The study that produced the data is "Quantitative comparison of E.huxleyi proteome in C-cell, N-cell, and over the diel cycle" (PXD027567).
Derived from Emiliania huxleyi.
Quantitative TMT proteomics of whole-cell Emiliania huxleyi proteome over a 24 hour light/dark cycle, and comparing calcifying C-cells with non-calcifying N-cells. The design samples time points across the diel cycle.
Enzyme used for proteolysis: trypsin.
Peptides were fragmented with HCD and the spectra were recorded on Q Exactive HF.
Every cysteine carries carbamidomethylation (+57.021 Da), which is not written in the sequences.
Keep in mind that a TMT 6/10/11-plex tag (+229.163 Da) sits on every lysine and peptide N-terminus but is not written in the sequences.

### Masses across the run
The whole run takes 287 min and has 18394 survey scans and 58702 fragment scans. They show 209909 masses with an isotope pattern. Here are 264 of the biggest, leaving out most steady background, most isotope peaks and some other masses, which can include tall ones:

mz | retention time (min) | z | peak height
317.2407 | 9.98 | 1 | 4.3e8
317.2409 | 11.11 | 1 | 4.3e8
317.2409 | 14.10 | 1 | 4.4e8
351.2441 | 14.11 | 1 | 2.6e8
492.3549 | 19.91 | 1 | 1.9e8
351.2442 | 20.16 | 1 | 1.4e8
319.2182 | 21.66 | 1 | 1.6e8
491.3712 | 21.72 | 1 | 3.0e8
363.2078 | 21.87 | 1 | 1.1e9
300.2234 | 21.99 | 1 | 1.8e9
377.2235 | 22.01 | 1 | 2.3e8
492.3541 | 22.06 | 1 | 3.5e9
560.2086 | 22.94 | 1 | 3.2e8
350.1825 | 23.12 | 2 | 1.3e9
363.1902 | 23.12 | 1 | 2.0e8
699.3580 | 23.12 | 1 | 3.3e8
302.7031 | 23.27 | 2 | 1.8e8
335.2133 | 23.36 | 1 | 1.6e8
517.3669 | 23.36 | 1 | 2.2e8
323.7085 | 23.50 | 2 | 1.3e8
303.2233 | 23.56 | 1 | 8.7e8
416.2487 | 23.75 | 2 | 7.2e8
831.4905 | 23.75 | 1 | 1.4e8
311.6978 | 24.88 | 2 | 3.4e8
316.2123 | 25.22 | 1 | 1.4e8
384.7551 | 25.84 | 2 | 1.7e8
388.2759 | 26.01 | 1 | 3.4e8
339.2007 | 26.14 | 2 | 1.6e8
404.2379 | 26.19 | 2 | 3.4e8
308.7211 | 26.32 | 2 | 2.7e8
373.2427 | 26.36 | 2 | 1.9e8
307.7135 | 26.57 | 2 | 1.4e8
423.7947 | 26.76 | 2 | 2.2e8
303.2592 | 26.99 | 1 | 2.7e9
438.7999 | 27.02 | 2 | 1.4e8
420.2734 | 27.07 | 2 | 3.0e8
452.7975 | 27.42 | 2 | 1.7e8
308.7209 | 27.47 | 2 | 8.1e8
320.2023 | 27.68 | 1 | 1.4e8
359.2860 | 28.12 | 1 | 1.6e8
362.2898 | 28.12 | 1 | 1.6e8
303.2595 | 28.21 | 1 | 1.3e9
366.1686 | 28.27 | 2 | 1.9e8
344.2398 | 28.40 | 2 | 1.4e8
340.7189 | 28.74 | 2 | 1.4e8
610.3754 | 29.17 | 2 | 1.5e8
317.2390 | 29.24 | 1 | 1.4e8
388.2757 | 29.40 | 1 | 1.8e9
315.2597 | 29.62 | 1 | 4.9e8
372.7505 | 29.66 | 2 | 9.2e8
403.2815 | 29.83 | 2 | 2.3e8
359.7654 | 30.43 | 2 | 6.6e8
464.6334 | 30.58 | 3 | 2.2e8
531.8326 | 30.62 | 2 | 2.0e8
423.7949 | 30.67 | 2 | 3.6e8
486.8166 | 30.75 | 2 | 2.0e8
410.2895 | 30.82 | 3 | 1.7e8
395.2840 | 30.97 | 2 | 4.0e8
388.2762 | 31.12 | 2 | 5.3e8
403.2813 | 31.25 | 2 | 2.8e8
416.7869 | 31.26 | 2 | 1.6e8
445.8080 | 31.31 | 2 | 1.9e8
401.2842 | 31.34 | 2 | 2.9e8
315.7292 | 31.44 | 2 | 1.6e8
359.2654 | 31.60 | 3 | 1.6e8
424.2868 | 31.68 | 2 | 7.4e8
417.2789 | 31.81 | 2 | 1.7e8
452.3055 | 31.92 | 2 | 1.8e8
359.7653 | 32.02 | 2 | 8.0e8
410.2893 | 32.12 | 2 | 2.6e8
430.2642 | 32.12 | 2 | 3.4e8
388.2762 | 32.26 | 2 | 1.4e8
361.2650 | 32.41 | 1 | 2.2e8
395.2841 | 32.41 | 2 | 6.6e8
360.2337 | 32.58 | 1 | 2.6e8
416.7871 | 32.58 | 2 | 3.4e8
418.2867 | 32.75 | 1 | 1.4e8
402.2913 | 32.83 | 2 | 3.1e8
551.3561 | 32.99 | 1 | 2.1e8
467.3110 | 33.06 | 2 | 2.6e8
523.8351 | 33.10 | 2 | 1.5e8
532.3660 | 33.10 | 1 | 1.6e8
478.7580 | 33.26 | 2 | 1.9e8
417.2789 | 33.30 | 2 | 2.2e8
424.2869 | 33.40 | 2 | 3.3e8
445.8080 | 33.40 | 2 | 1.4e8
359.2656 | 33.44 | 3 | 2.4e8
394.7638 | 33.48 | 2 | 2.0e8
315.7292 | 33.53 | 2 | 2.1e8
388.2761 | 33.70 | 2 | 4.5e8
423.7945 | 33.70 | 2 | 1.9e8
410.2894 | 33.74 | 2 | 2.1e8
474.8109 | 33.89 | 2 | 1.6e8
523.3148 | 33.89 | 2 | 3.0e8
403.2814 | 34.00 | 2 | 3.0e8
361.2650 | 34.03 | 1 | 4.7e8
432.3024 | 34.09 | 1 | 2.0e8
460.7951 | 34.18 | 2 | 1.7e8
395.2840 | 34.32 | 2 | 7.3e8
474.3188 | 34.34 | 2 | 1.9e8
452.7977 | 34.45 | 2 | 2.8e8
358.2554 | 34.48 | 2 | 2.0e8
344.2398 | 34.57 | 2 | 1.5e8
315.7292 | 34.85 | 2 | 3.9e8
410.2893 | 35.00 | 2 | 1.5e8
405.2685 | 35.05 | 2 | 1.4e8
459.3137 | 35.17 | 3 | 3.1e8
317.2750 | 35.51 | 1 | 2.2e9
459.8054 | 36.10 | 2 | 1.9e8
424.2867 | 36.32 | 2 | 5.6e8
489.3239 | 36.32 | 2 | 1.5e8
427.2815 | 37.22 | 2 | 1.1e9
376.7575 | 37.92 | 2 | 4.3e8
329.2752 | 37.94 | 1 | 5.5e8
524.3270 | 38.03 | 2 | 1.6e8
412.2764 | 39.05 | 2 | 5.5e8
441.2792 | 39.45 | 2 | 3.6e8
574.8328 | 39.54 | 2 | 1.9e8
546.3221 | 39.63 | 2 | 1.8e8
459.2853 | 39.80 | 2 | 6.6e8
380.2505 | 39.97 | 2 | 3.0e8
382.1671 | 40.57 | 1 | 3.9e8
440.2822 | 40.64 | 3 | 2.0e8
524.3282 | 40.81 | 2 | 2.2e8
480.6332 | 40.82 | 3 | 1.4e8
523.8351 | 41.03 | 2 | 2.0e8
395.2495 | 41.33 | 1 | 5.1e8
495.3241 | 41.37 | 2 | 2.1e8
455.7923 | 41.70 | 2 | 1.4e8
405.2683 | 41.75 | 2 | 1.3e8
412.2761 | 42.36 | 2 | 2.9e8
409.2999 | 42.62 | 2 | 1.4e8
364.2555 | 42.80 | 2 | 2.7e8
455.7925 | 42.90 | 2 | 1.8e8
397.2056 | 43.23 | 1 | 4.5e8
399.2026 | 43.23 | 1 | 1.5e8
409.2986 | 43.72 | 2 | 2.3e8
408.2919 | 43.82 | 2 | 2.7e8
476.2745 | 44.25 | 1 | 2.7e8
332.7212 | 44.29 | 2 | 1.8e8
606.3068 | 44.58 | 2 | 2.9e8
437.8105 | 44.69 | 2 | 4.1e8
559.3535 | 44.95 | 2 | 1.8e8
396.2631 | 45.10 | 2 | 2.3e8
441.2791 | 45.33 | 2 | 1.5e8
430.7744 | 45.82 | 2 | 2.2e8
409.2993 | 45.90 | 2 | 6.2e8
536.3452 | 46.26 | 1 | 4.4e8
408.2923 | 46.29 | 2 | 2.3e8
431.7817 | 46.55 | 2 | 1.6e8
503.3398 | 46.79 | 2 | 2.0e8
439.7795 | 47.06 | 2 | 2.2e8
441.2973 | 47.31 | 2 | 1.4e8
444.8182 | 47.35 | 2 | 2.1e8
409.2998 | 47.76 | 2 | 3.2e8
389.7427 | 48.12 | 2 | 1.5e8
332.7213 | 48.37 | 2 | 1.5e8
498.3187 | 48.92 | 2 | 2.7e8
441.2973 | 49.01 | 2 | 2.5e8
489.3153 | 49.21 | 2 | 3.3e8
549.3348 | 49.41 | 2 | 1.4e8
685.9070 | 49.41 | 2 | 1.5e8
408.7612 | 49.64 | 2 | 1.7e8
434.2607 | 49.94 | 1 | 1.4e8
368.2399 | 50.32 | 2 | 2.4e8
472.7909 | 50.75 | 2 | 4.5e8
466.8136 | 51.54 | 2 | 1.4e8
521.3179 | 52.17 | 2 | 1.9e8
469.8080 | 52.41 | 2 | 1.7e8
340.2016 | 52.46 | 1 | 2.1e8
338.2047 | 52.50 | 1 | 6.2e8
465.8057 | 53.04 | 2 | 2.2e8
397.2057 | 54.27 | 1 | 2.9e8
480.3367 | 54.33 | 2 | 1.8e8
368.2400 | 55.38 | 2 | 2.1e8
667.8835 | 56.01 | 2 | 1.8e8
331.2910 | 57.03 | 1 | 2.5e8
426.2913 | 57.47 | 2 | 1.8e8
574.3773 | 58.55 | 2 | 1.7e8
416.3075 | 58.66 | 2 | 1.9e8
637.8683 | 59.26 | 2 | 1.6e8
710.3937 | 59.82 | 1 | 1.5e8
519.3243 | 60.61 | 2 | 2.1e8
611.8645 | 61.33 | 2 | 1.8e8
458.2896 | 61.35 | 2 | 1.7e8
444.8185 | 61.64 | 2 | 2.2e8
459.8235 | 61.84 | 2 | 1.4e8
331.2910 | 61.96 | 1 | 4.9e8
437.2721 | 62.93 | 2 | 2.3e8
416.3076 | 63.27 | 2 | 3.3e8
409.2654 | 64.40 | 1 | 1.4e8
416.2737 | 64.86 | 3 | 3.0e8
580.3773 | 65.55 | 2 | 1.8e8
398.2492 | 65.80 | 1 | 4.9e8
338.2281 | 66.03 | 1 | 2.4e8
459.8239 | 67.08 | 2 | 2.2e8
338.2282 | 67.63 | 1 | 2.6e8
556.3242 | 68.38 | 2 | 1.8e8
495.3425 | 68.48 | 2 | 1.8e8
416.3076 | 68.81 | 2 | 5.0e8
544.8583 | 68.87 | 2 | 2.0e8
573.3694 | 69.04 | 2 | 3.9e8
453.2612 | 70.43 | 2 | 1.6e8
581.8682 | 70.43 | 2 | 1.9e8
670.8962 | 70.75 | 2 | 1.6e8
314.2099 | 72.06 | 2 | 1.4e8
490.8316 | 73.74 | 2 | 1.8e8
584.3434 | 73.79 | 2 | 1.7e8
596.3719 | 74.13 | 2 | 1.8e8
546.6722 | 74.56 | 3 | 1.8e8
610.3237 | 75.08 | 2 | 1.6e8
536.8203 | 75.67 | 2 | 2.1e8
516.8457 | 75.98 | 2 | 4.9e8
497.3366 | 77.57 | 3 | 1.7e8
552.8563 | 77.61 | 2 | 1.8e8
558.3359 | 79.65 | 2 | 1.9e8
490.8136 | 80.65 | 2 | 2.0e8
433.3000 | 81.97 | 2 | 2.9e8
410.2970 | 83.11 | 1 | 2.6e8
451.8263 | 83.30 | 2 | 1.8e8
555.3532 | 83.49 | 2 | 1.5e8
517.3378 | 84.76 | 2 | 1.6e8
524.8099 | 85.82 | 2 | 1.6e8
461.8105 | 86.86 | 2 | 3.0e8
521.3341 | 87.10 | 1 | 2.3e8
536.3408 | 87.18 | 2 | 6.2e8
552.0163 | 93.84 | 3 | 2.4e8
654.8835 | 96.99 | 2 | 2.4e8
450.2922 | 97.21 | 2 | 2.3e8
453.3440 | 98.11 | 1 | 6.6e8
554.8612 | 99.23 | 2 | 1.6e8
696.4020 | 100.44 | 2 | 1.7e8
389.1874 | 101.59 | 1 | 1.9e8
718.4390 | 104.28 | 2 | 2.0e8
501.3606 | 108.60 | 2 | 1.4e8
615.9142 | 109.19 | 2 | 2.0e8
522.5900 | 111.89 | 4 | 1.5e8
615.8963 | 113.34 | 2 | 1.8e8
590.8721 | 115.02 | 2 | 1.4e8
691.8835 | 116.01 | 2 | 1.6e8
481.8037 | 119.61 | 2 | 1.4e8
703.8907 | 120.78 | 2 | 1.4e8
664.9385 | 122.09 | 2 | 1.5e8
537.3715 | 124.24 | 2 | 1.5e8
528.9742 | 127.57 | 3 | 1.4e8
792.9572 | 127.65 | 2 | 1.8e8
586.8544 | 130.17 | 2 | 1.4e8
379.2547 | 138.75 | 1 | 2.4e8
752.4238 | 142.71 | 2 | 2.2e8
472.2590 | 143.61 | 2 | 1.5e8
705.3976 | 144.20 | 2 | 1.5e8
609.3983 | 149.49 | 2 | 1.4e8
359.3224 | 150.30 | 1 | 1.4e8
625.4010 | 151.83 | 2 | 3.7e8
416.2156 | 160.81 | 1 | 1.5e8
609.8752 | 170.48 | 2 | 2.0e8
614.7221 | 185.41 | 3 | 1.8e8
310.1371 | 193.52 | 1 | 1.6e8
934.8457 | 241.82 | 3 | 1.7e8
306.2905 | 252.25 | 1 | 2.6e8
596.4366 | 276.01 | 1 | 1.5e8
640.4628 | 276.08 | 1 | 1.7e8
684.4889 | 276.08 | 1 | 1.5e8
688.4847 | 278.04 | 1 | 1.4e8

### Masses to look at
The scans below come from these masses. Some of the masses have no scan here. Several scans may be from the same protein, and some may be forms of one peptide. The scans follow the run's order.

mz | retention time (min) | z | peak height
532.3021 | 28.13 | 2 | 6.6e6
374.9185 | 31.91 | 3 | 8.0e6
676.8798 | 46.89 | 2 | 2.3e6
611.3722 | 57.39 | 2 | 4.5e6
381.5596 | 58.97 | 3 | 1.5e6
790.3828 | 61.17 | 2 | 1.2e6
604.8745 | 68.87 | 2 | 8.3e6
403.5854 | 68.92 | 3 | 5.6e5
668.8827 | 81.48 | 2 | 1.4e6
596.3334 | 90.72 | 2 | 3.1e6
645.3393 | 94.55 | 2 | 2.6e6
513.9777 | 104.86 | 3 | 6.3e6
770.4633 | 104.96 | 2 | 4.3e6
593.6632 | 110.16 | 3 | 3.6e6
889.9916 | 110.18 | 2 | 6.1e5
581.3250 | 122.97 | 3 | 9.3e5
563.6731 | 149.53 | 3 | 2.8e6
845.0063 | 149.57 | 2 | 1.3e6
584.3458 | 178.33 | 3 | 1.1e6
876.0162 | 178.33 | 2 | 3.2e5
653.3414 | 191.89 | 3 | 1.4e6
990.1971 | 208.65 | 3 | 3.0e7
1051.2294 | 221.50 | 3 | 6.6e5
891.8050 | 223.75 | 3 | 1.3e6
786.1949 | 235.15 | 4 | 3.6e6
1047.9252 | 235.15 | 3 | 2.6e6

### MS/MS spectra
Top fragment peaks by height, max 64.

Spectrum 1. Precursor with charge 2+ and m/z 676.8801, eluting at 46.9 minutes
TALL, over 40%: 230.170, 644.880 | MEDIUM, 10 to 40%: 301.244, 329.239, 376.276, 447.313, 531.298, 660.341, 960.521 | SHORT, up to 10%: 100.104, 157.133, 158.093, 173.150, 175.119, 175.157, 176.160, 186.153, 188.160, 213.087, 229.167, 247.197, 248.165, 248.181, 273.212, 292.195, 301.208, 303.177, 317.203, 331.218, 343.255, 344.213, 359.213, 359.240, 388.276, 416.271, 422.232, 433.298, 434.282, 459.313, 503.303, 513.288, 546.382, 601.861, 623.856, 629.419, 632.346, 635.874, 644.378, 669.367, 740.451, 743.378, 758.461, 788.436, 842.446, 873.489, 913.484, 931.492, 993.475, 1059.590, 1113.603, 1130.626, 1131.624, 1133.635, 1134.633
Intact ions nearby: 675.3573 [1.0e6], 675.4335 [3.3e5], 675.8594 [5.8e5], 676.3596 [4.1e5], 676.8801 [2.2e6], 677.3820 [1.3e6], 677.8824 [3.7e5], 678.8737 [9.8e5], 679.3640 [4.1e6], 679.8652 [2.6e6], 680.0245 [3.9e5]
Assigned peaks: 376.276 is y1, 447.313 is y2, 546.382 is y3, 329.239 is b1, 416.271 is b2, 531.298 is b3, 660.341 is b4, 629.419 is y4-CH4SO, 758.461 is y5-CH4SO, 873.489 is y6-CH4SO, 960.521 is y7-CH4SO, 513.288 is b3-H2O, 743.378 is b5-CH4SO, 842.446 is b6-CH4SO, 913.484 is b7-CH4SO, 301.244 is a1, 388.276 is a2, 503.303 is a3, 632.346 is a4, 644.880 is p-CH4SO++, 230.170 is cleaved tag
Peptide: VSDEM[Oxidation]VAK [near certain]

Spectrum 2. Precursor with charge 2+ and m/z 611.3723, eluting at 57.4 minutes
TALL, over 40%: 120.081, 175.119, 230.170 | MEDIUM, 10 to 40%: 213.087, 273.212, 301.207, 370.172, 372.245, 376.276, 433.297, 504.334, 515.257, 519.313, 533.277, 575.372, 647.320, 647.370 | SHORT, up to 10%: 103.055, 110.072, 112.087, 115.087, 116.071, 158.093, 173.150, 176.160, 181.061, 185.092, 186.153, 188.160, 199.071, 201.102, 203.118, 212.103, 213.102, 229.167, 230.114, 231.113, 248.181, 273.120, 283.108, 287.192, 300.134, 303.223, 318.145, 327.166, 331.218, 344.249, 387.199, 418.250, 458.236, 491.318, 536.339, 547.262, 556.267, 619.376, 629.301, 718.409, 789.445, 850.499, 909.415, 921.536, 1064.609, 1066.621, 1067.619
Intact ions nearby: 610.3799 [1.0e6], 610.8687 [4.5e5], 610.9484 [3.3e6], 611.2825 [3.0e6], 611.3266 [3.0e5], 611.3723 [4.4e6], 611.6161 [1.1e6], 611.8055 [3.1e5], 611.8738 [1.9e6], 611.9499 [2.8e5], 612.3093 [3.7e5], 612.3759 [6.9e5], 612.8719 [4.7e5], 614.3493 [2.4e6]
Assigned peaks: 376.276 is y1, 433.297 is y2, 504.334 is y3, 575.372 is y4, 850.499 is y6, 921.536 is y7, 301.207 is b1, 372.245 is b2, 519.313 is b3, 647.370 is b4, 718.409 is b5, 789.445 is b6, 273.212 is a1, 344.249 is a2, 491.318 is a3, 619.376 is a4, 120.081 is Imm-F, 230.170 is cleaved tag
Peptide: AAFQAAGK [near certain]

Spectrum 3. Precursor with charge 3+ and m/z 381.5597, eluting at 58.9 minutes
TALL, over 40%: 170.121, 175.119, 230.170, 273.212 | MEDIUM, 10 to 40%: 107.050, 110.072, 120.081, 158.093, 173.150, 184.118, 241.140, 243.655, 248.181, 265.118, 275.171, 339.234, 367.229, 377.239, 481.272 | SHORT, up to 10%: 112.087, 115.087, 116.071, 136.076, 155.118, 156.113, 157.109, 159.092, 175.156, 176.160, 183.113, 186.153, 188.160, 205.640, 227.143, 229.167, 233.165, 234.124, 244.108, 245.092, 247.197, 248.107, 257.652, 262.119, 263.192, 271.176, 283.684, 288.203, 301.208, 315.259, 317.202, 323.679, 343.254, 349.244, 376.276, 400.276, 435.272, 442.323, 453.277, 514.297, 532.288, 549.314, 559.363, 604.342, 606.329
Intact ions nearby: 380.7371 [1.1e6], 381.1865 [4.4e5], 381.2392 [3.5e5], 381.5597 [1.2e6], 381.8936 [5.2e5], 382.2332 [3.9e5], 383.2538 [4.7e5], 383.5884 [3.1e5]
Assigned peaks: 175.119 is y1, 288.203 is y2, 435.272 is y3, 549.314 is y4, 367.229 is b1, 184.118 is b1++, 481.272 is b2, 241.140 is b2++, 157.109 is y1-H2O, 158.093 is y1-NH3, 271.176 is y2-NH3, 532.288 is y4-NH3, 339.234 is a1, 453.277 is a2, 110.072 is Imm-H, 112.087 is Imm-R-NH3, 120.081 is Imm-F, 230.170 is cleaved tag
Peptide: HNLNFLR [near certain]

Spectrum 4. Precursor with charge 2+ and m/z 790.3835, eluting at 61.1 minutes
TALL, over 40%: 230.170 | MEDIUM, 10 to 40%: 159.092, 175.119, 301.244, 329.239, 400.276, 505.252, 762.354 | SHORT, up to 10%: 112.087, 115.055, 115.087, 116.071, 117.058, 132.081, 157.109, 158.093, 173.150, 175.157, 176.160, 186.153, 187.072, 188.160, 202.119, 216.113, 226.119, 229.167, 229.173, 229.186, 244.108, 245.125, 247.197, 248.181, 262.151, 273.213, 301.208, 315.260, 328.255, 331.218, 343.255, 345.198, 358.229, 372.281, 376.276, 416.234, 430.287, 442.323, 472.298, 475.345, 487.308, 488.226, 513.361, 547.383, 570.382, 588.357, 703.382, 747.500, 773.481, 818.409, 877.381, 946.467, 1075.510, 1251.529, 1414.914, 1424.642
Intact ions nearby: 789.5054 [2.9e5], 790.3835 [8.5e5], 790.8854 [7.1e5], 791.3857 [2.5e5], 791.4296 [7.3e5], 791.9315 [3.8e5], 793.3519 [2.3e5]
Assigned peaks: 175.119 is y1, 262.151 is y2, 505.252 is y4, 762.354 is y7, 877.381 is y8, 1251.529 is y12, 329.239 is b1, 400.276 is b2, 487.308 is b3, 588.357 is b4, 703.382 is b5, 818.409 is b6, 946.467 is b8, 1075.510 is b9, 157.109 is y1-H2O, 158.093 is y1-NH3, 245.125 is y2-NH3, 488.226 is y4-NH3, 301.244 is a1, 372.281 is a2, 187.072 is int DA, 216.113 is int GW-CO, 244.108 is int GW, 112.087 is Imm-R-NH3, 159.092 is Imm-W, 230.170 is cleaved tag
Peptide: VASTDDAGEGWSR [near certain]

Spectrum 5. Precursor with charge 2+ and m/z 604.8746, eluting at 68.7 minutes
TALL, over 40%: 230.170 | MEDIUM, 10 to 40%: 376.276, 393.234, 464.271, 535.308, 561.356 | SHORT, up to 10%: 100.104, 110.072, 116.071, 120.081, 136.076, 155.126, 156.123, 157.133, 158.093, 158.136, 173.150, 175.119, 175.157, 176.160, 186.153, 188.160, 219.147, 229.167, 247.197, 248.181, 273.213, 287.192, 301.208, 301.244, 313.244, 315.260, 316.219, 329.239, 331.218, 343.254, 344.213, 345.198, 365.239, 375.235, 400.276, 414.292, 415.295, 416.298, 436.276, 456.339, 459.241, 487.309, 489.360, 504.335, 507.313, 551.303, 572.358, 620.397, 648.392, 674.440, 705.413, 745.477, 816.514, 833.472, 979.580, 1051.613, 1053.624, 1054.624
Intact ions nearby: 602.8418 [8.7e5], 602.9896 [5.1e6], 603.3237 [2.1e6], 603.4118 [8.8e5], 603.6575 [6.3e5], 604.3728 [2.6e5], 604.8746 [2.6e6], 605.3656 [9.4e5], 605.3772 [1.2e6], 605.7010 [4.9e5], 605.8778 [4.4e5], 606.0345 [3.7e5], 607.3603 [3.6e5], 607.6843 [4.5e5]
Assigned peaks: 376.276 is y1, 504.335 is y2, 561.356 is y3, 674.440 is y4, 745.477 is y5, 816.514 is y6, 393.234 is b1, 464.271 is b2, 535.308 is b3, 648.392 is b4, 705.413 is b5, 833.472 is b6, 487.309 is y2-NH3, 365.239 is a1, 436.276 is a2, 507.313 is a3, 620.397 is a4, 136.076 is Imm-Y, 230.170 is cleaved tag
Peptide: YAALGQK [near certain]

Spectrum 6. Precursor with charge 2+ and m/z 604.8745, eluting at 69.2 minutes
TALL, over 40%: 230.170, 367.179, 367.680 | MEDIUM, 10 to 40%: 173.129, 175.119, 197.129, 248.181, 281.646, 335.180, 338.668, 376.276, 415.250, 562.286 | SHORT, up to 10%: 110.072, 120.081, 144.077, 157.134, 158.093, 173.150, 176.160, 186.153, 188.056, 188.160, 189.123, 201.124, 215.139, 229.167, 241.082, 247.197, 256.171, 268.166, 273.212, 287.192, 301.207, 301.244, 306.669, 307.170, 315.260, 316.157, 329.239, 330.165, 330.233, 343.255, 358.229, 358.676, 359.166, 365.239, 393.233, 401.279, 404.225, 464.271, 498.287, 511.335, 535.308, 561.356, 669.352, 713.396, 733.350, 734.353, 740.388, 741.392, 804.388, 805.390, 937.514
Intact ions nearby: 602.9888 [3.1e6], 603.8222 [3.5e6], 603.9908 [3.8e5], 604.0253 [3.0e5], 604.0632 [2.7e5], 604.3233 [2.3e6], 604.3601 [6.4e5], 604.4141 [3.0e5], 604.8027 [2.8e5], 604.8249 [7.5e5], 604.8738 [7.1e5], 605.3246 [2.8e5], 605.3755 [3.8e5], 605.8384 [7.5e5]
The same precursor as scan 5. The peaks in common include scan 5's b1, b2, b3, y1 and y3.
Assigned peaks: 376.276 is y1, 561.356 is y3, 393.233 is b1, 464.271 is b2, 535.308 is b3, 365.239 is a1, 230.170 is cleaved tag
Peptide: YAALGQK [very likely]

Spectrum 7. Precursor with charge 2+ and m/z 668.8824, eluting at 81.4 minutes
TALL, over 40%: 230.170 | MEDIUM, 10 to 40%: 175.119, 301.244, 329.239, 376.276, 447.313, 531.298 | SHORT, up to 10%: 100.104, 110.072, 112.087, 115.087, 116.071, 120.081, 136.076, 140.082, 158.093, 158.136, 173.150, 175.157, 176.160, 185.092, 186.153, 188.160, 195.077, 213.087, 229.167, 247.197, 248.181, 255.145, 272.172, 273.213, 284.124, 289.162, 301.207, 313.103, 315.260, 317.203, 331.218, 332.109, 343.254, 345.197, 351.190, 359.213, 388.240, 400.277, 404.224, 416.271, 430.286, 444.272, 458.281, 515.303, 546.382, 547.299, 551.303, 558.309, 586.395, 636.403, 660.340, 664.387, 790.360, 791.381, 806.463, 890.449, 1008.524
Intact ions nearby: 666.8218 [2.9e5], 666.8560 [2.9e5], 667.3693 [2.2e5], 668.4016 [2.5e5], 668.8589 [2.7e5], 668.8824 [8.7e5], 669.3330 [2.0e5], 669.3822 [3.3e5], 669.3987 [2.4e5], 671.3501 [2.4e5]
Compared with scan 1, the neutral mass is about 16.00 Da lighter. Recurring here: scan 1's b1, b2, b3, b4, y1, y2 and y3.
Assigned peaks: 376.276 is y1, 447.313 is y2, 546.382 is y3, 806.463 is y5, 1008.524 is y7, 329.239 is b1, 416.271 is b2, 531.298 is b3, 660.340 is b4, 791.381 is b5, 890.449 is b6, 430.286 is y2-NH3, 301.244 is a1, 332.109 is int SDE, 230.170 is cleaved tag
Peptide: VSDEMVAK [near certain]

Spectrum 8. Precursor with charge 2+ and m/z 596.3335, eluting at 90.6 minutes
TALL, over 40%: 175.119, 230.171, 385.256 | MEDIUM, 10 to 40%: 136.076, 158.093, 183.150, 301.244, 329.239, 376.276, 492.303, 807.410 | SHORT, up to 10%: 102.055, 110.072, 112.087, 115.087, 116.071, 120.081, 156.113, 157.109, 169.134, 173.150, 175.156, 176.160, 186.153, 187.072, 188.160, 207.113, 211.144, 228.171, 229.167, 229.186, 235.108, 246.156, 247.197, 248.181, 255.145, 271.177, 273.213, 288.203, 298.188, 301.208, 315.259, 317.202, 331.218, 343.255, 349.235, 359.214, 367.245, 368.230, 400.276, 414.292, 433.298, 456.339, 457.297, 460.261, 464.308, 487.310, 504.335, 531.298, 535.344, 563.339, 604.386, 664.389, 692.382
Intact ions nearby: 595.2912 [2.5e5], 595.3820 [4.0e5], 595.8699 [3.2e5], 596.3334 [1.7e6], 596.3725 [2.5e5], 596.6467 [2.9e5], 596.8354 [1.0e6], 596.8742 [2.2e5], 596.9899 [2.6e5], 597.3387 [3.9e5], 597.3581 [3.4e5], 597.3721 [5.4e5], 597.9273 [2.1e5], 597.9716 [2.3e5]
Assigned peaks: 175.119 is y1, 288.203 is y2, 385.256 is y3, 329.239 is b1, 492.303 is b2, 563.339 is b3, 692.382 is b4, 807.410 is b5, 157.109 is y1-H2O, 158.093 is y1-NH3, 271.177 is y2-NH3, 367.245 is y3-H2O, 368.230 is y3-NH3, 301.244 is a1, 464.308 is a2, 535.344 is a3, 664.389 is a4, 183.150 is int PL-CO, 207.113 is int YA-CO, 211.144 is int PL, 235.108 is int YA, 102.055 is Imm-E, 112.087 is Imm-R-NH3, 136.076 is Imm-Y, 230.171 is cleaved tag
Peptide: VYAEDPLR [near certain]

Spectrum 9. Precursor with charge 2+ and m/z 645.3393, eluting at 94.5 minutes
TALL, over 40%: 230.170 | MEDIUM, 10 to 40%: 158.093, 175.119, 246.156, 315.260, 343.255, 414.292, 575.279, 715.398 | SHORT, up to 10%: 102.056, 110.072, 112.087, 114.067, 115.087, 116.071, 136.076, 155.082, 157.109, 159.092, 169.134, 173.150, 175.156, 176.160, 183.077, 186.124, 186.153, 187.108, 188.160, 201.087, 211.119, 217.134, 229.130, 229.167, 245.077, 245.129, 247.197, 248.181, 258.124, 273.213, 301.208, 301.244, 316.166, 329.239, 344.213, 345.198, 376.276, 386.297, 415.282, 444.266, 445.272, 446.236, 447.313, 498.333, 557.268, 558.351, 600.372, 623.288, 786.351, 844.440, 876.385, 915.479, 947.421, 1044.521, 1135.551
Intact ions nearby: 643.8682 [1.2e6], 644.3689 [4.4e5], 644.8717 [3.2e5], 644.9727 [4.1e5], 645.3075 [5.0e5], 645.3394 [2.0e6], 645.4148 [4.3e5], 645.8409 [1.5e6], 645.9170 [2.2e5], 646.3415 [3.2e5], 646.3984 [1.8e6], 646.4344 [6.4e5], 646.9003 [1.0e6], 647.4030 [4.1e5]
Assigned peaks: 175.119 is y1, 246.156 is y2, 446.236 is y4, 575.279 is y5, 876.385 is y7, 947.421 is y8, 343.255 is b1, 414.292 is b2, 600.372 is b3, 715.398 is b4, 844.440 is b5, 915.479 is b6, 1044.521 is b7, 157.109 is y1-H2O, 158.093 is y1-NH3, 229.130 is y2-NH3, 557.268 is y5-H2O, 315.260 is a1, 386.297 is a2, 183.077 is int EA-H2O, 201.087 is int EA, 245.077 is int DE, 258.124 is int AW, 102.056 is Imm-E, 112.087 is Imm-R-NH3, 159.092 is Imm-W, 230.170 is cleaved tag
Peptide: IAWDEAEAR [near certain]

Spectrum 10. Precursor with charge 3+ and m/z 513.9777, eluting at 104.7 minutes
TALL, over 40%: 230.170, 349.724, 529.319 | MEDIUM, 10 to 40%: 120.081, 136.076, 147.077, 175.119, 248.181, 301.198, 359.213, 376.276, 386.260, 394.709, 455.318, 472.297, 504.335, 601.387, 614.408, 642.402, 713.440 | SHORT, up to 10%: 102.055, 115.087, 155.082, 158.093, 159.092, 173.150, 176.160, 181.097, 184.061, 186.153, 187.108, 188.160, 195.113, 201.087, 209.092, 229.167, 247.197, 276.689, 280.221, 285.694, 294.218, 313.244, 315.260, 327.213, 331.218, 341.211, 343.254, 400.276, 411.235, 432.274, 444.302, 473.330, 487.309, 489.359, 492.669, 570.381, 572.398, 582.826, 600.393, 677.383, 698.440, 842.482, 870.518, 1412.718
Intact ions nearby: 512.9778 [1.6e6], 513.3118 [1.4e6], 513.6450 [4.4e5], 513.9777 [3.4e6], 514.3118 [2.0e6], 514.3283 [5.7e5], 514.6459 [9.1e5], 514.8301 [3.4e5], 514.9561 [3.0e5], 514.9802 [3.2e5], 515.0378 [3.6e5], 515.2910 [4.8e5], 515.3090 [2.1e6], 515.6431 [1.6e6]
Assigned peaks: 147.077 is y1, 504.335 is y2, 601.387 is y3, 301.198 is y3++, 698.440 is y4, 349.724 is y4++, 359.213 is b1, 472.297 is b2, 529.319 is b3, 642.402 is b4, 713.440 is b5, 842.482 is b6, 487.309 is y2-NH3, 341.211 is y4-NH3++, 331.218 is a1, 444.302 is a2, 614.408 is a4, 102.055 is Imm-E, 230.170 is cleaved tag
Peptide: ELGIAEPPKQ [near certain]

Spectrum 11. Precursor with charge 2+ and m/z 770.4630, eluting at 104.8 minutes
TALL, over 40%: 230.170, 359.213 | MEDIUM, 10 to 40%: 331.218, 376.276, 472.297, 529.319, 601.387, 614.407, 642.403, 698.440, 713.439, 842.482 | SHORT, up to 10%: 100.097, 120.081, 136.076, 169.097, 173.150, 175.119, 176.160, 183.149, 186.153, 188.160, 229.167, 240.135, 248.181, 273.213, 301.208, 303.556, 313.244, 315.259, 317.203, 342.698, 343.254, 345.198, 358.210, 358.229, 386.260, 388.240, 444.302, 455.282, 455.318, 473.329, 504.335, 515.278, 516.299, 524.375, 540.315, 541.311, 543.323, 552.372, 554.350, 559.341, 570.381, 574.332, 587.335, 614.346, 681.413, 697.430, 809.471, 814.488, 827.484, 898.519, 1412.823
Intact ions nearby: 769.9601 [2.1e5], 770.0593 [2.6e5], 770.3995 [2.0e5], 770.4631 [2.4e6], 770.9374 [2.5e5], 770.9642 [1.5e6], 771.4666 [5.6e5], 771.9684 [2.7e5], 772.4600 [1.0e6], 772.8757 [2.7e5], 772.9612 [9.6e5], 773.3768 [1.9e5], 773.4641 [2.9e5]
The same neutral mass as scan 10, at another charge and at about the same time. Recurring here: scan 10's b2, b3, b4, b5, b6, y2, y3 and y4.
Assigned peaks: 504.335 is y2, 601.387 is y3, 698.440 is y4, 827.484 is y5, 898.519 is y6, 359.213 is b1, 472.297 is b2, 529.319 is b3, 642.403 is b4, 713.439 is b5, 842.482 is b6, 697.430 is b9++, 681.413 is y4-NH3, 809.471 is y5-H2O, 331.218 is a1, 444.302 is a2, 614.407 is a4, 814.488 is a6, 455.318 is int PK, 552.372 is int PPK, 230.170 is cleaved tag
Peptide: ELGIAEPPKQ [near certain]

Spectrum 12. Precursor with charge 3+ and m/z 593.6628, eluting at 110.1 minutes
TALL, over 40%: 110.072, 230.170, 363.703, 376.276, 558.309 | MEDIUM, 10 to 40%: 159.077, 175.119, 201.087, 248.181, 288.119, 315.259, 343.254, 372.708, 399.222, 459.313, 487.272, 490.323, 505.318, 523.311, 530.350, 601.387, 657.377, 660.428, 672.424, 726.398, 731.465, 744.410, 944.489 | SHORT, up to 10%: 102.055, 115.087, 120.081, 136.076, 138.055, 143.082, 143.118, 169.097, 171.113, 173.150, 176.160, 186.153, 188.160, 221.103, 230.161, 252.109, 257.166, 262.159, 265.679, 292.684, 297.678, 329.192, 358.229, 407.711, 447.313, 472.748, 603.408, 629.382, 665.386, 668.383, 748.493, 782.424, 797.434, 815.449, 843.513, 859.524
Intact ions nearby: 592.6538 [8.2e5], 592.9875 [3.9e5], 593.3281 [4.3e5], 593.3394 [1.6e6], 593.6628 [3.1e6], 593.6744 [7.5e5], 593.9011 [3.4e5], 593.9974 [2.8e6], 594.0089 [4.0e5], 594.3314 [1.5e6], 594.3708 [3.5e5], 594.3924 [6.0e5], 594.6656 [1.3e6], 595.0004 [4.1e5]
Assigned peaks: 376.276 is y1, 523.311 is y2, 262.159 is y2++, 297.678 is y3++, 665.386 is y4, 358.229 is b2, 487.272 is b3, 558.309 is b4, 657.377 is b5, 744.410 is b6, 815.449 is b7, 944.489 is b8, 459.313 is y2-CH4SO, 230.161 is y2-CH4SO++, 530.350 is y3-CH4SO, 265.679 is y3-CH4SO++, 601.387 is y4-CH4SO, 672.424 is y5-CH4SO, 726.398 is b6-H2O, 797.434 is b7-H2O, 629.382 is a5, 288.119 is int SAE, 102.055 is Imm-E, 230.170 is cleaved tag
Peptide: GAEAVSAEVAAAM[Oxidation]K [near certain]

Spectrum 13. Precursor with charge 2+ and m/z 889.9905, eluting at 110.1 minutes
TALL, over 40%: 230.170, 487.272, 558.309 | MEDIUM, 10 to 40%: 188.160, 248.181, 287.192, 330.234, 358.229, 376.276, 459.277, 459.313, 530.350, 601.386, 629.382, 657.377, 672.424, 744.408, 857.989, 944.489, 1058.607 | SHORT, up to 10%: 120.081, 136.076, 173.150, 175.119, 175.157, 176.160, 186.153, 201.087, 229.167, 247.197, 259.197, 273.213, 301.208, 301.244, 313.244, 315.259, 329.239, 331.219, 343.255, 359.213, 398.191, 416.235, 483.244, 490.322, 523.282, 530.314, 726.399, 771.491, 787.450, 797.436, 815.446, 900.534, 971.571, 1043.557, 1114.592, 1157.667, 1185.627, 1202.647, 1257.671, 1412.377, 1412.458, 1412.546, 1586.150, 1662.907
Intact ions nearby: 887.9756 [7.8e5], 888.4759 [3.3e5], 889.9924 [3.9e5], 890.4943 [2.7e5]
Same neutral mass as scan 12, at another charge and at about the same time. Recurring here: scan 12's b2, b3, b4, b5, b6, b7, b8 and y1.
Assigned peaks: 376.276 is y1, 287.192 is b1, 358.229 is b2, 487.272 is b3, 558.309 is b4, 657.377 is b5, 744.408 is b6, 815.446 is b7, 944.489 is b8, 1043.557 is b9, 1114.592 is b10, 1185.627 is b11, 459.313 is y2-CH4SO, 530.350 is y3-CH4SO, 601.386 is y4-CH4SO, 672.424 is y5-CH4SO, 771.491 is y6-CH4SO, 900.534 is y7-CH4SO, 971.571 is y8-CH4SO, 1058.607 is y9-CH4SO, 1157.667 is y10-CH4SO, 726.399 is b6-H2O, 797.436 is b7-H2O, 259.197 is a1, 330.234 is a2, 459.277 is a3, 530.314 is a4, 629.382 is a5, 787.450 is a7, 857.989 is p-CH4SO++, 201.087 is int AE, 230.170 is cleaved tag
Peptide: GAEAVSAEVAAAM[Oxidation]K [near certain]

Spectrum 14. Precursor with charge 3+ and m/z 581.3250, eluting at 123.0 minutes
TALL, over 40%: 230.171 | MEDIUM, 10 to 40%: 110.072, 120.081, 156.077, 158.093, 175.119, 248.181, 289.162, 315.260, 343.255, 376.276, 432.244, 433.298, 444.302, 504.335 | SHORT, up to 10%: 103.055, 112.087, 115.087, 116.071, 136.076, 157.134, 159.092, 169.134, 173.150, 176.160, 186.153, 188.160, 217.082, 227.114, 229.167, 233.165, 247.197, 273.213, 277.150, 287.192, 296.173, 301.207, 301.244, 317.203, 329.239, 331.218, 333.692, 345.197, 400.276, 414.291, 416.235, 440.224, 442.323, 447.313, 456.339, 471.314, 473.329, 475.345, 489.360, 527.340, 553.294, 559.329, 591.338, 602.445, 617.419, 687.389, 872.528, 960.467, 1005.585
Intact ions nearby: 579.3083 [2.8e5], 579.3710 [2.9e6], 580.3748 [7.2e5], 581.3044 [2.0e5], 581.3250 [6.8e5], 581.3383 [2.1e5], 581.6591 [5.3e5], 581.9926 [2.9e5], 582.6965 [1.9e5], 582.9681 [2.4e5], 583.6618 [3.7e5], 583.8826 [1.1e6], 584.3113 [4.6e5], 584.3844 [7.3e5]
Assigned peaks: 376.276 is y1, 433.298 is y2, 504.335 is y3, 617.419 is y4, 331.218 is b1, 444.302 is b2, 591.338 is b3, 527.340 is b3-CH4SO, 960.467 is b7-H2O, 120.081 is Imm-F, 230.171 is cleaved tag
Peptide: TIM[Oxidation]GNDTFIAGK [near certain]

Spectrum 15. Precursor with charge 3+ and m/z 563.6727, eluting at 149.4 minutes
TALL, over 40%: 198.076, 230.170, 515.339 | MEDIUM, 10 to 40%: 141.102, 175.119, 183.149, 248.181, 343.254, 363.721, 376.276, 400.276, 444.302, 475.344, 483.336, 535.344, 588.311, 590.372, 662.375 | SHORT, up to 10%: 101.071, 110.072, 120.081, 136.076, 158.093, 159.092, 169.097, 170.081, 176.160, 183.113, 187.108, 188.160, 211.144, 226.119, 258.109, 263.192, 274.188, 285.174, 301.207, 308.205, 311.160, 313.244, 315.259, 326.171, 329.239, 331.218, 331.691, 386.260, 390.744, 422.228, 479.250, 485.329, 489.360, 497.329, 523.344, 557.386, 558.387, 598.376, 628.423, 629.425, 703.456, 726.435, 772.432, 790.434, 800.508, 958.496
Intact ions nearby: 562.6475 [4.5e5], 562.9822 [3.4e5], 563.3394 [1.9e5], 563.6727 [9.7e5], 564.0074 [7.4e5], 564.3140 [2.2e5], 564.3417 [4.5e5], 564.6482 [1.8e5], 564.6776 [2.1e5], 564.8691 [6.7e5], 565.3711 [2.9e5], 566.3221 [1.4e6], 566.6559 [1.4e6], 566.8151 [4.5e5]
Assigned peaks: 376.276 is y1, 475.344 is y2, 590.372 is y3, 703.456 is y4, 800.508 is y5, 343.254 is b1, 444.302 is b2, 515.339 is b3, 662.375 is b4, 790.434 is b5, 497.329 is b3-H2O, 598.376 is b4-CH4SO, 726.435 is b5-CH4SO, 315.259 is a1, 326.171 is int PLD, 101.071 is Imm-Q, 230.170 is cleaved tag
Peptide: ITAM[Oxidation]QVPLDVK [near certain]

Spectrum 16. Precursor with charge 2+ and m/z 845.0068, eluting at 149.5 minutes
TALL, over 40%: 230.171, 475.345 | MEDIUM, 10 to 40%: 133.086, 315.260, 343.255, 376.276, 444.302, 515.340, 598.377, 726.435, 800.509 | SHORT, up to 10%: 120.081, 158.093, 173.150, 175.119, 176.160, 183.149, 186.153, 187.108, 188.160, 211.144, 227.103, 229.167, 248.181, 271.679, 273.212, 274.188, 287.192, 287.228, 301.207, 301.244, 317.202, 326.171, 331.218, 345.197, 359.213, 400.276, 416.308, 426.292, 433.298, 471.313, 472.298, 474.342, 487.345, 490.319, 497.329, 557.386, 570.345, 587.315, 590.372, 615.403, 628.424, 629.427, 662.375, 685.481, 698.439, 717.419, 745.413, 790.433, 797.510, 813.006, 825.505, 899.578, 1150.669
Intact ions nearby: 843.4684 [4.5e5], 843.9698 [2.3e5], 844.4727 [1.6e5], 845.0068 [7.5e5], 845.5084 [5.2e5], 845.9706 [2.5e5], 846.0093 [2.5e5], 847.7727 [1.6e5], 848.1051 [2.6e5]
Same neutral mass as scan 15, in a different charge state and at about the same time. The peaks in common include that scan's b2, b3, b4, b5, y1, y2, y3 and y5.
Assigned peaks: 376.276 is y1, 475.345 is y2, 590.372 is y3, 800.509 is y5, 899.578 is y6, 343.255 is b1, 444.302 is b2, 515.340 is b3, 662.375 is b4, 790.433 is b5, 426.292 is b2-H2O, 497.329 is b3-H2O, 598.377 is b4-CH4SO, 726.435 is b5-CH4SO, 825.505 is b6-CH4SO, 1150.669 is b9-CH4SO, 315.260 is a1, 416.308 is a2, 487.345 is a3, 813.006 is p-CH4SO++, 326.171 is int PLD, 230.171 is cleaved tag
Peptide: ITAM[Oxidation]QVPLDVK [near certain]

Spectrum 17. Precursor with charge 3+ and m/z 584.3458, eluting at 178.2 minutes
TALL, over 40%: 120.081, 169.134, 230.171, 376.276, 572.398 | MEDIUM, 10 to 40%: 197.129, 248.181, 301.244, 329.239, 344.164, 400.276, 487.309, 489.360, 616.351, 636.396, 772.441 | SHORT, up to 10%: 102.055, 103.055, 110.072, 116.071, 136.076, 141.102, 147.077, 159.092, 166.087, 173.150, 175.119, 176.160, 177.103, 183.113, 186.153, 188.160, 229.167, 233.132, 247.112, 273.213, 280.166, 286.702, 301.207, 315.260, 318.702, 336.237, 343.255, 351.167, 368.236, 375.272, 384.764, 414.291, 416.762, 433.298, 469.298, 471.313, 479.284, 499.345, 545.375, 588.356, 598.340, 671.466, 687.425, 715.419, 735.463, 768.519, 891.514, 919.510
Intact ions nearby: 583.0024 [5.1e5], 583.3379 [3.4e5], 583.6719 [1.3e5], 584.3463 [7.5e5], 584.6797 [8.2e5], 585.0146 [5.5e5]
Assigned peaks: 376.276 is y1, 489.360 is y2, 636.396 is y3, 318.702 is y3++, 735.463 is y4, 368.236 is y4++, 416.762 is y5++, 329.239 is b1, 400.276 is b2, 487.309 is b3, 616.351 is b4, 715.419 is b5, 772.441 is b6, 919.510 is b7, 572.398 is y3-CH4SO, 286.702 is y3-CH4SO++, 671.466 is y4-CH4SO, 336.237 is y4-CH4SO++, 768.519 is y5-CH4SO, 384.764 is y5-CH4SO++, 469.298 is b3-H2O, 598.340 is b4-H2O, 301.244 is a1, 588.356 is a4, 687.425 is a5, 891.514 is a7, 169.134 is int PV-CO, 197.129 is int PV, 247.112 is int VM[Oxidation], 344.164 is int PVM[Oxidation], 102.055 is Imm-E, 120.081 is Imm-F, 230.171 is cleaved tag
Peptide: VASEVGFPVM[Oxidation]IK [near certain]

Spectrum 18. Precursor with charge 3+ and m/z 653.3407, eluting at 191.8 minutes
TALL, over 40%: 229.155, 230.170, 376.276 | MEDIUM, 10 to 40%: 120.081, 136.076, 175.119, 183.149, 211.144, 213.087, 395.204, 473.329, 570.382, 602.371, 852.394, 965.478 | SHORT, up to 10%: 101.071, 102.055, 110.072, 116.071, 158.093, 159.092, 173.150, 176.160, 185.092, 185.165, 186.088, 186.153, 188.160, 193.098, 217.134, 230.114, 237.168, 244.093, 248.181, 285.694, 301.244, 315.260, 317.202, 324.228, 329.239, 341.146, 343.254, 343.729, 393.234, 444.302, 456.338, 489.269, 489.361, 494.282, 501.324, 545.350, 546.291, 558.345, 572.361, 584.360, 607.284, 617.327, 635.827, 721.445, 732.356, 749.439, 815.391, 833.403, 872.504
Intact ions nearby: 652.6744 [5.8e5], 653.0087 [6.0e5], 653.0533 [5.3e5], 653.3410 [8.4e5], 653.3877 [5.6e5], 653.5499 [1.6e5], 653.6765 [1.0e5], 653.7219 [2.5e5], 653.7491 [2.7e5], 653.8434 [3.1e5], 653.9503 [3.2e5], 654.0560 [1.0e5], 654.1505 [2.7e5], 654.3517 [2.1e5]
Assigned peaks: 175.119 is y1, 395.204 is y3, 607.284 is y5, 343.254 is b1, 444.302 is b2, 545.350 is b3, 602.371 is b4, 749.439 is b5, 158.093 is y1-NH3, 584.360 is b4-H2O, 315.260 is a1, 721.445 is a5, 341.146 is int PDQ, 101.071 is Imm-Q, 120.081 is Imm-F, 136.076 is Imm-Y, 230.170 is cleaved tag
Peptide: ITTGFIPDQFPDGYR at M+2 [likely]; alternatively ITTGFIPDQ[Deamidated]FPDGYR at M+1 [long shot]
The extra dalton could be deamidation or an isotope peak.

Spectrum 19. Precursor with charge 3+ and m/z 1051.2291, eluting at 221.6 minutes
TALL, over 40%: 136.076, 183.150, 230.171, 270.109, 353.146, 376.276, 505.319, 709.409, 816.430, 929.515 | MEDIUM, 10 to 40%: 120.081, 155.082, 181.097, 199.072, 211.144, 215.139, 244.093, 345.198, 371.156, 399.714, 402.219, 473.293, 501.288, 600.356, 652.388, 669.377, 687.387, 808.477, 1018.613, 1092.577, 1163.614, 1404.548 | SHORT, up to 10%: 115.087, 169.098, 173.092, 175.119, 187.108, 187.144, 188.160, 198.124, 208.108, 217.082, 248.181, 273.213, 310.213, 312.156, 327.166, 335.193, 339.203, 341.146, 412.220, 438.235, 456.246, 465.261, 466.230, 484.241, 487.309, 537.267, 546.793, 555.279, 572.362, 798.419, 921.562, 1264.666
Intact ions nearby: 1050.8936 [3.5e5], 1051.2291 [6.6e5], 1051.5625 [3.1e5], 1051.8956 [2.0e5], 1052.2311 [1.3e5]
Assigned peaks: 376.276 is y1, 505.319 is y2, 652.388 is y3, 709.409 is y4, 808.477 is y5, 921.562 is y6, 1018.613 is y7, 345.198 is b1, 402.219 is b2, 501.288 is b3, 600.356 is b4, 687.387 is b5, 816.430 is b6, 929.515 is b7, 1092.577 is b8, 1163.614 is b9, 1264.666 is b10, 487.309 is y2-H2O, 669.377 is b5-H2O, 798.419 is b6-H2O, 473.293 is a3, 572.362 is a4, 155.082 is int PG, 169.098 is int VS-H2O, 173.092 is int AT, 183.150 is int PI-CO, 187.108 is int VS, 187.144 is int TL-CO, 199.072 is int SE-H2O, 211.144 is int PI, 215.139 is int TL, 217.082 is int SE, 244.093 is int DQ, 270.109 is int PGD, 310.213 is int PIV, 327.166 is int ATPG, 339.203 is int QPI, 341.146 is int DQP, 371.156 is int TPGD, 484.241 is int PGDTL, 555.279 is int PGDTLA, 120.081 is Imm-F, 136.076 is Imm-Y, 230.171 is cleaved tag
Peptide: DGVVSELYATPGDTLAADQPIVGFEK at M+1 [near certain]

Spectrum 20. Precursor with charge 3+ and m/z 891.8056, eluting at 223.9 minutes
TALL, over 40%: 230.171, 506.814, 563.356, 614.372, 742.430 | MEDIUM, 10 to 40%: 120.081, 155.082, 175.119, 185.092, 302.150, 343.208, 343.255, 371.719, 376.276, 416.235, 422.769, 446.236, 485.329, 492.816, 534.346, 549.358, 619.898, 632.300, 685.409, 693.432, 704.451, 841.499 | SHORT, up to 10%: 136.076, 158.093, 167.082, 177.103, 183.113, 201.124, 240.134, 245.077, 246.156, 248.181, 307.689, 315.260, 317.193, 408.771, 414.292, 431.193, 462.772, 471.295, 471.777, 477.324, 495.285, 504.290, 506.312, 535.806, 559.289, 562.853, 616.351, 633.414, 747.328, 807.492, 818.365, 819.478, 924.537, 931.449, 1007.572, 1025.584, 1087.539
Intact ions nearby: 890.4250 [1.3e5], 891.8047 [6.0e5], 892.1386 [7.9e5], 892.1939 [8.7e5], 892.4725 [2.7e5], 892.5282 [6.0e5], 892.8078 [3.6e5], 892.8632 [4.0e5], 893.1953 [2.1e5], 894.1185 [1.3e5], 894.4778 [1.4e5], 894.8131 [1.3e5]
Assigned peaks: 175.119 is y1, 246.156 is y2, 317.193 is y3, 446.236 is y4, 632.300 is y6, 747.328 is y7, 818.365 is y8, 931.449 is y9, 1087.539 is y11, 343.255 is b1, 414.292 is b2, 485.329 is b3, 614.372 is b4, 685.409 is b5, 742.430 is b6, 841.499 is b7, 158.093 is y1-NH3, 924.537 is b8-H2O, 1025.584 is b9-H2O, 315.260 is a1, 302.150 is int PGF, 431.193 is int PGFE, 120.081 is Imm-F, 230.171 is cleaved tag
Peptide: LAAEAGVTTIPGFEGVIADADEAAR [near certain]

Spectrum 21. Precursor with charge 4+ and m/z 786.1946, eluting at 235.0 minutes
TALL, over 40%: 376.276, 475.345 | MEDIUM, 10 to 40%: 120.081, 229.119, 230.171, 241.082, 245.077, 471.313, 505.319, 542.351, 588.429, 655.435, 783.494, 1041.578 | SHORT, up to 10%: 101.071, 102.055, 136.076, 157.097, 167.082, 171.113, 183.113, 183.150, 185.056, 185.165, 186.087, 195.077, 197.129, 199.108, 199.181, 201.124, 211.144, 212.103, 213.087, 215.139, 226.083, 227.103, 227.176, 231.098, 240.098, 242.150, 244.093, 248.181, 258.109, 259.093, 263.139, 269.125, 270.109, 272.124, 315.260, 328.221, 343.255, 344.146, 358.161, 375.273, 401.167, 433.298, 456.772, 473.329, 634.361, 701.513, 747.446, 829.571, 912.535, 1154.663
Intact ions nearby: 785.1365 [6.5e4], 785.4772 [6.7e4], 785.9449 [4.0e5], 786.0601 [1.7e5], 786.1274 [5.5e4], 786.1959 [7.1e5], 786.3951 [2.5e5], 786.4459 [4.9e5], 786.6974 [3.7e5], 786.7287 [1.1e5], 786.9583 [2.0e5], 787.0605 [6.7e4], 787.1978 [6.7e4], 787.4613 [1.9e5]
Assigned peaks: 376.276 is y1, 475.345 is y2, 588.429 is y3, 701.513 is y4, 829.571 is y6, 343.255 is b1, 471.313 is b2, 542.351 is b3, 655.435 is b4, 783.494 is b5, 912.535 is b6, 1041.578 is b7, 1154.663 is b8, 315.260 is a1, 171.113 is int LG, 186.087 is int GQ, 199.181 is int IL-CO, 201.124 is int EV-CO, 213.087 is int TE-H2O, 226.083 is int NE-H2O, 227.176 is int IL, 229.119 is int EV, 231.098 is int TE, 240.098 is int QE-H2O, 241.082 is int EE-H2O, 242.150 is int LQ, 244.093 is int NE, 258.109 is int QE, 259.093 is int EE, 358.161 is int EVE, 101.071 is Imm-Q, 102.055 is Imm-E, 230.171 is cleaved tag
Peptide: IQALQEELGQTEVEVATNEGAILVK at M+1 [near certain]

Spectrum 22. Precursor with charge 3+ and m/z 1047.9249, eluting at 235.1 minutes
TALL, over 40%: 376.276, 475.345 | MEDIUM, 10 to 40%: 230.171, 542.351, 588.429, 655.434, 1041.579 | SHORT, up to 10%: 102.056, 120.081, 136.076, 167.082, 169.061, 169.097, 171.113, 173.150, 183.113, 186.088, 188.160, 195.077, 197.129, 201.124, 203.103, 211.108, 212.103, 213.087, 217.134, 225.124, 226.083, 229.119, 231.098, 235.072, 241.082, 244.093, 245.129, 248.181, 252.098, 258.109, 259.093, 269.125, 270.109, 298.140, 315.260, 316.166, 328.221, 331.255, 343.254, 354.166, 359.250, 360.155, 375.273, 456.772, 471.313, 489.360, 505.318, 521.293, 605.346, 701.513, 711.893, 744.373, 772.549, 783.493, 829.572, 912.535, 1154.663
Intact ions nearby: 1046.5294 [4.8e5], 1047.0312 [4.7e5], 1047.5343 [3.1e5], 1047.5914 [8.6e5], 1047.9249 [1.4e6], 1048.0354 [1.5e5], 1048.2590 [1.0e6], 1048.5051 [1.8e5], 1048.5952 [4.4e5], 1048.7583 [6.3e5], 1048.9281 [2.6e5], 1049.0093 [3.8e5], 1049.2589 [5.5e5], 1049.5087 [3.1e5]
Assigned peaks: 376.276 is y1, 475.345 is y2, 588.429 is y3, 701.513 is y4, 772.549 is y5, 829.572 is y6, 343.254 is b1, 471.313 is b2, 542.351 is b3, 655.434 is b4, 783.493 is b5, 912.535 is b6, 1041.579 is b7, 1154.663 is b8, 359.250 is y1-NH3, 315.260 is a1, 171.113 is int LG, 186.088 is int GQ, 201.124 is int EV-CO, 203.103 is int TE-CO, 211.108 is int EV-H2O, 213.087 is int TE-H2O, 226.083 is int NE-H2O, 229.119 is int EV, 231.098 is int TE, 241.082 is int EE-H2O, 244.093 is int NE, 258.109 is int QE, 259.093 is int EE, 102.056 is Imm-E, 230.171 is cleaved tag
Peptide: IQALQEELGQTEVEVATNEGAILVK at M+1 [near certain]

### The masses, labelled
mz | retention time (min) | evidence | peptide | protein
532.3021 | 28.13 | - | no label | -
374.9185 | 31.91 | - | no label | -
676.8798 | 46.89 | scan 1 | VSDEM[Oxidation]VAK | Nucleoid-associated protein (A0A7S3SMZ7)
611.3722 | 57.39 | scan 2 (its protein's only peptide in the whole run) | AAFQAAGK | Uncharacterized protein (R1F8Z2) (rests on one peptide)
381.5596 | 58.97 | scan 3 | HNLNFLR | Propionyl-CoA carboxylase (A0A7S3WCH6)
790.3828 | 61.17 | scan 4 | VASTDDAGEGWSR | Propionyl-CoA carboxylase (A0A7S3WCH6)
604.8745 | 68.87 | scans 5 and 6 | YAALGQK | Nucleoid-associated protein (A0A7S3SMZ7)
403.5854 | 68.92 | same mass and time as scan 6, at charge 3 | YAALGQK | Nucleoid-associated protein (A0A7S3SMZ7)
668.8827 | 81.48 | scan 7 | VSDEMVAK | Nucleoid-associated protein (A0A7S3SMZ7)
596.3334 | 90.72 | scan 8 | VYAEDPLR | Propionyl-CoA carboxylase (A0A7S3WCH6)
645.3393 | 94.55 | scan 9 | IAWDEAEAR | Propionyl-CoA carboxylase (A0A7S3WCH6)
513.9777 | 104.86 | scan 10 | ELGIAEPPKQ | Nucleoid-associated protein (A0A7S3SMZ7)
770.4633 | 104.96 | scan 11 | ELGIAEPPKQ | Nucleoid-associated protein (A0A7S3SMZ7)
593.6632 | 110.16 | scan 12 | GAEAVSAEVAAAM[Oxidation]K | Nucleoid-associated protein (A0A7S3SMZ7)
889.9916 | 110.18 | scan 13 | GAEAVSAEVAAAM[Oxidation]K | Nucleoid-associated protein (A0A7S3SMZ7)
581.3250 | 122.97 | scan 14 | TIM[Oxidation]GNDTFIAGK | Propionyl-CoA carboxylase (A0A7S3WCH6)
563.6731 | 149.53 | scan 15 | ITAM[Oxidation]QVPLDVK | Nucleoid-associated protein (A0A7S3SMZ7)
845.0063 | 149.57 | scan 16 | ITAM[Oxidation]QVPLDVK | Nucleoid-associated protein (A0A7S3SMZ7)
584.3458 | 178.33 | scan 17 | VASEVGFPVM[Oxidation]IK | Propionyl-CoA carboxylase (A0A7S3WCH6)
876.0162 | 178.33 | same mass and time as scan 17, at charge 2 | VASEVGFPVM[Oxidation]IK | Propionyl-CoA carboxylase (A0A7S3WCH6)
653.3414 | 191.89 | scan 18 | ITTGFIPDQFPDGYR at M+2 (uncertain) | Propionyl-CoA carboxylase (A0A7S3WCH6)
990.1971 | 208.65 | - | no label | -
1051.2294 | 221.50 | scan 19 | DGVVSELYATPGDTLAADQPIVGFEK at M+1 | Propionyl-CoA carboxylase (A0A7S3WCH6)
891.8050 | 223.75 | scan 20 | LAAEAGVTTIPGFEGVIADADEAAR | Propionyl-CoA carboxylase (A0A7S3WCH6)
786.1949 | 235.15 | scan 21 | IQALQEELGQTEVEVATNEGAILVK at M+1 | Nucleoid-associated protein (A0A7S3SMZ7)
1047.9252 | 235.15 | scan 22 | IQALQEELGQTEVEVATNEGAILVK at M+1 | Nucleoid-associated protein (A0A7S3SMZ7)

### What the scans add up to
- Scans 1, 5, 6, 7, 10, 11, 12, 13, 15, 16, 21 and 22: 6 peptides of Nucleoid-associated protein (EHUX00137_LOCUS23690, A0A7S3SMZ7). These scans cover residues 100-164 and 184-193 of its 193 residues.
- Scans 3, 4, 8, 9, 14, 17, 18, 19 and 20: 9 peptides of Propionyl-CoA carboxylase (EHUX00137_LOCUS17703, A0A7S3WCH6). These scans cover residues 153-189, 201-209, 370-377, 470-503, 580-592 and 714-739 of its 739 residues.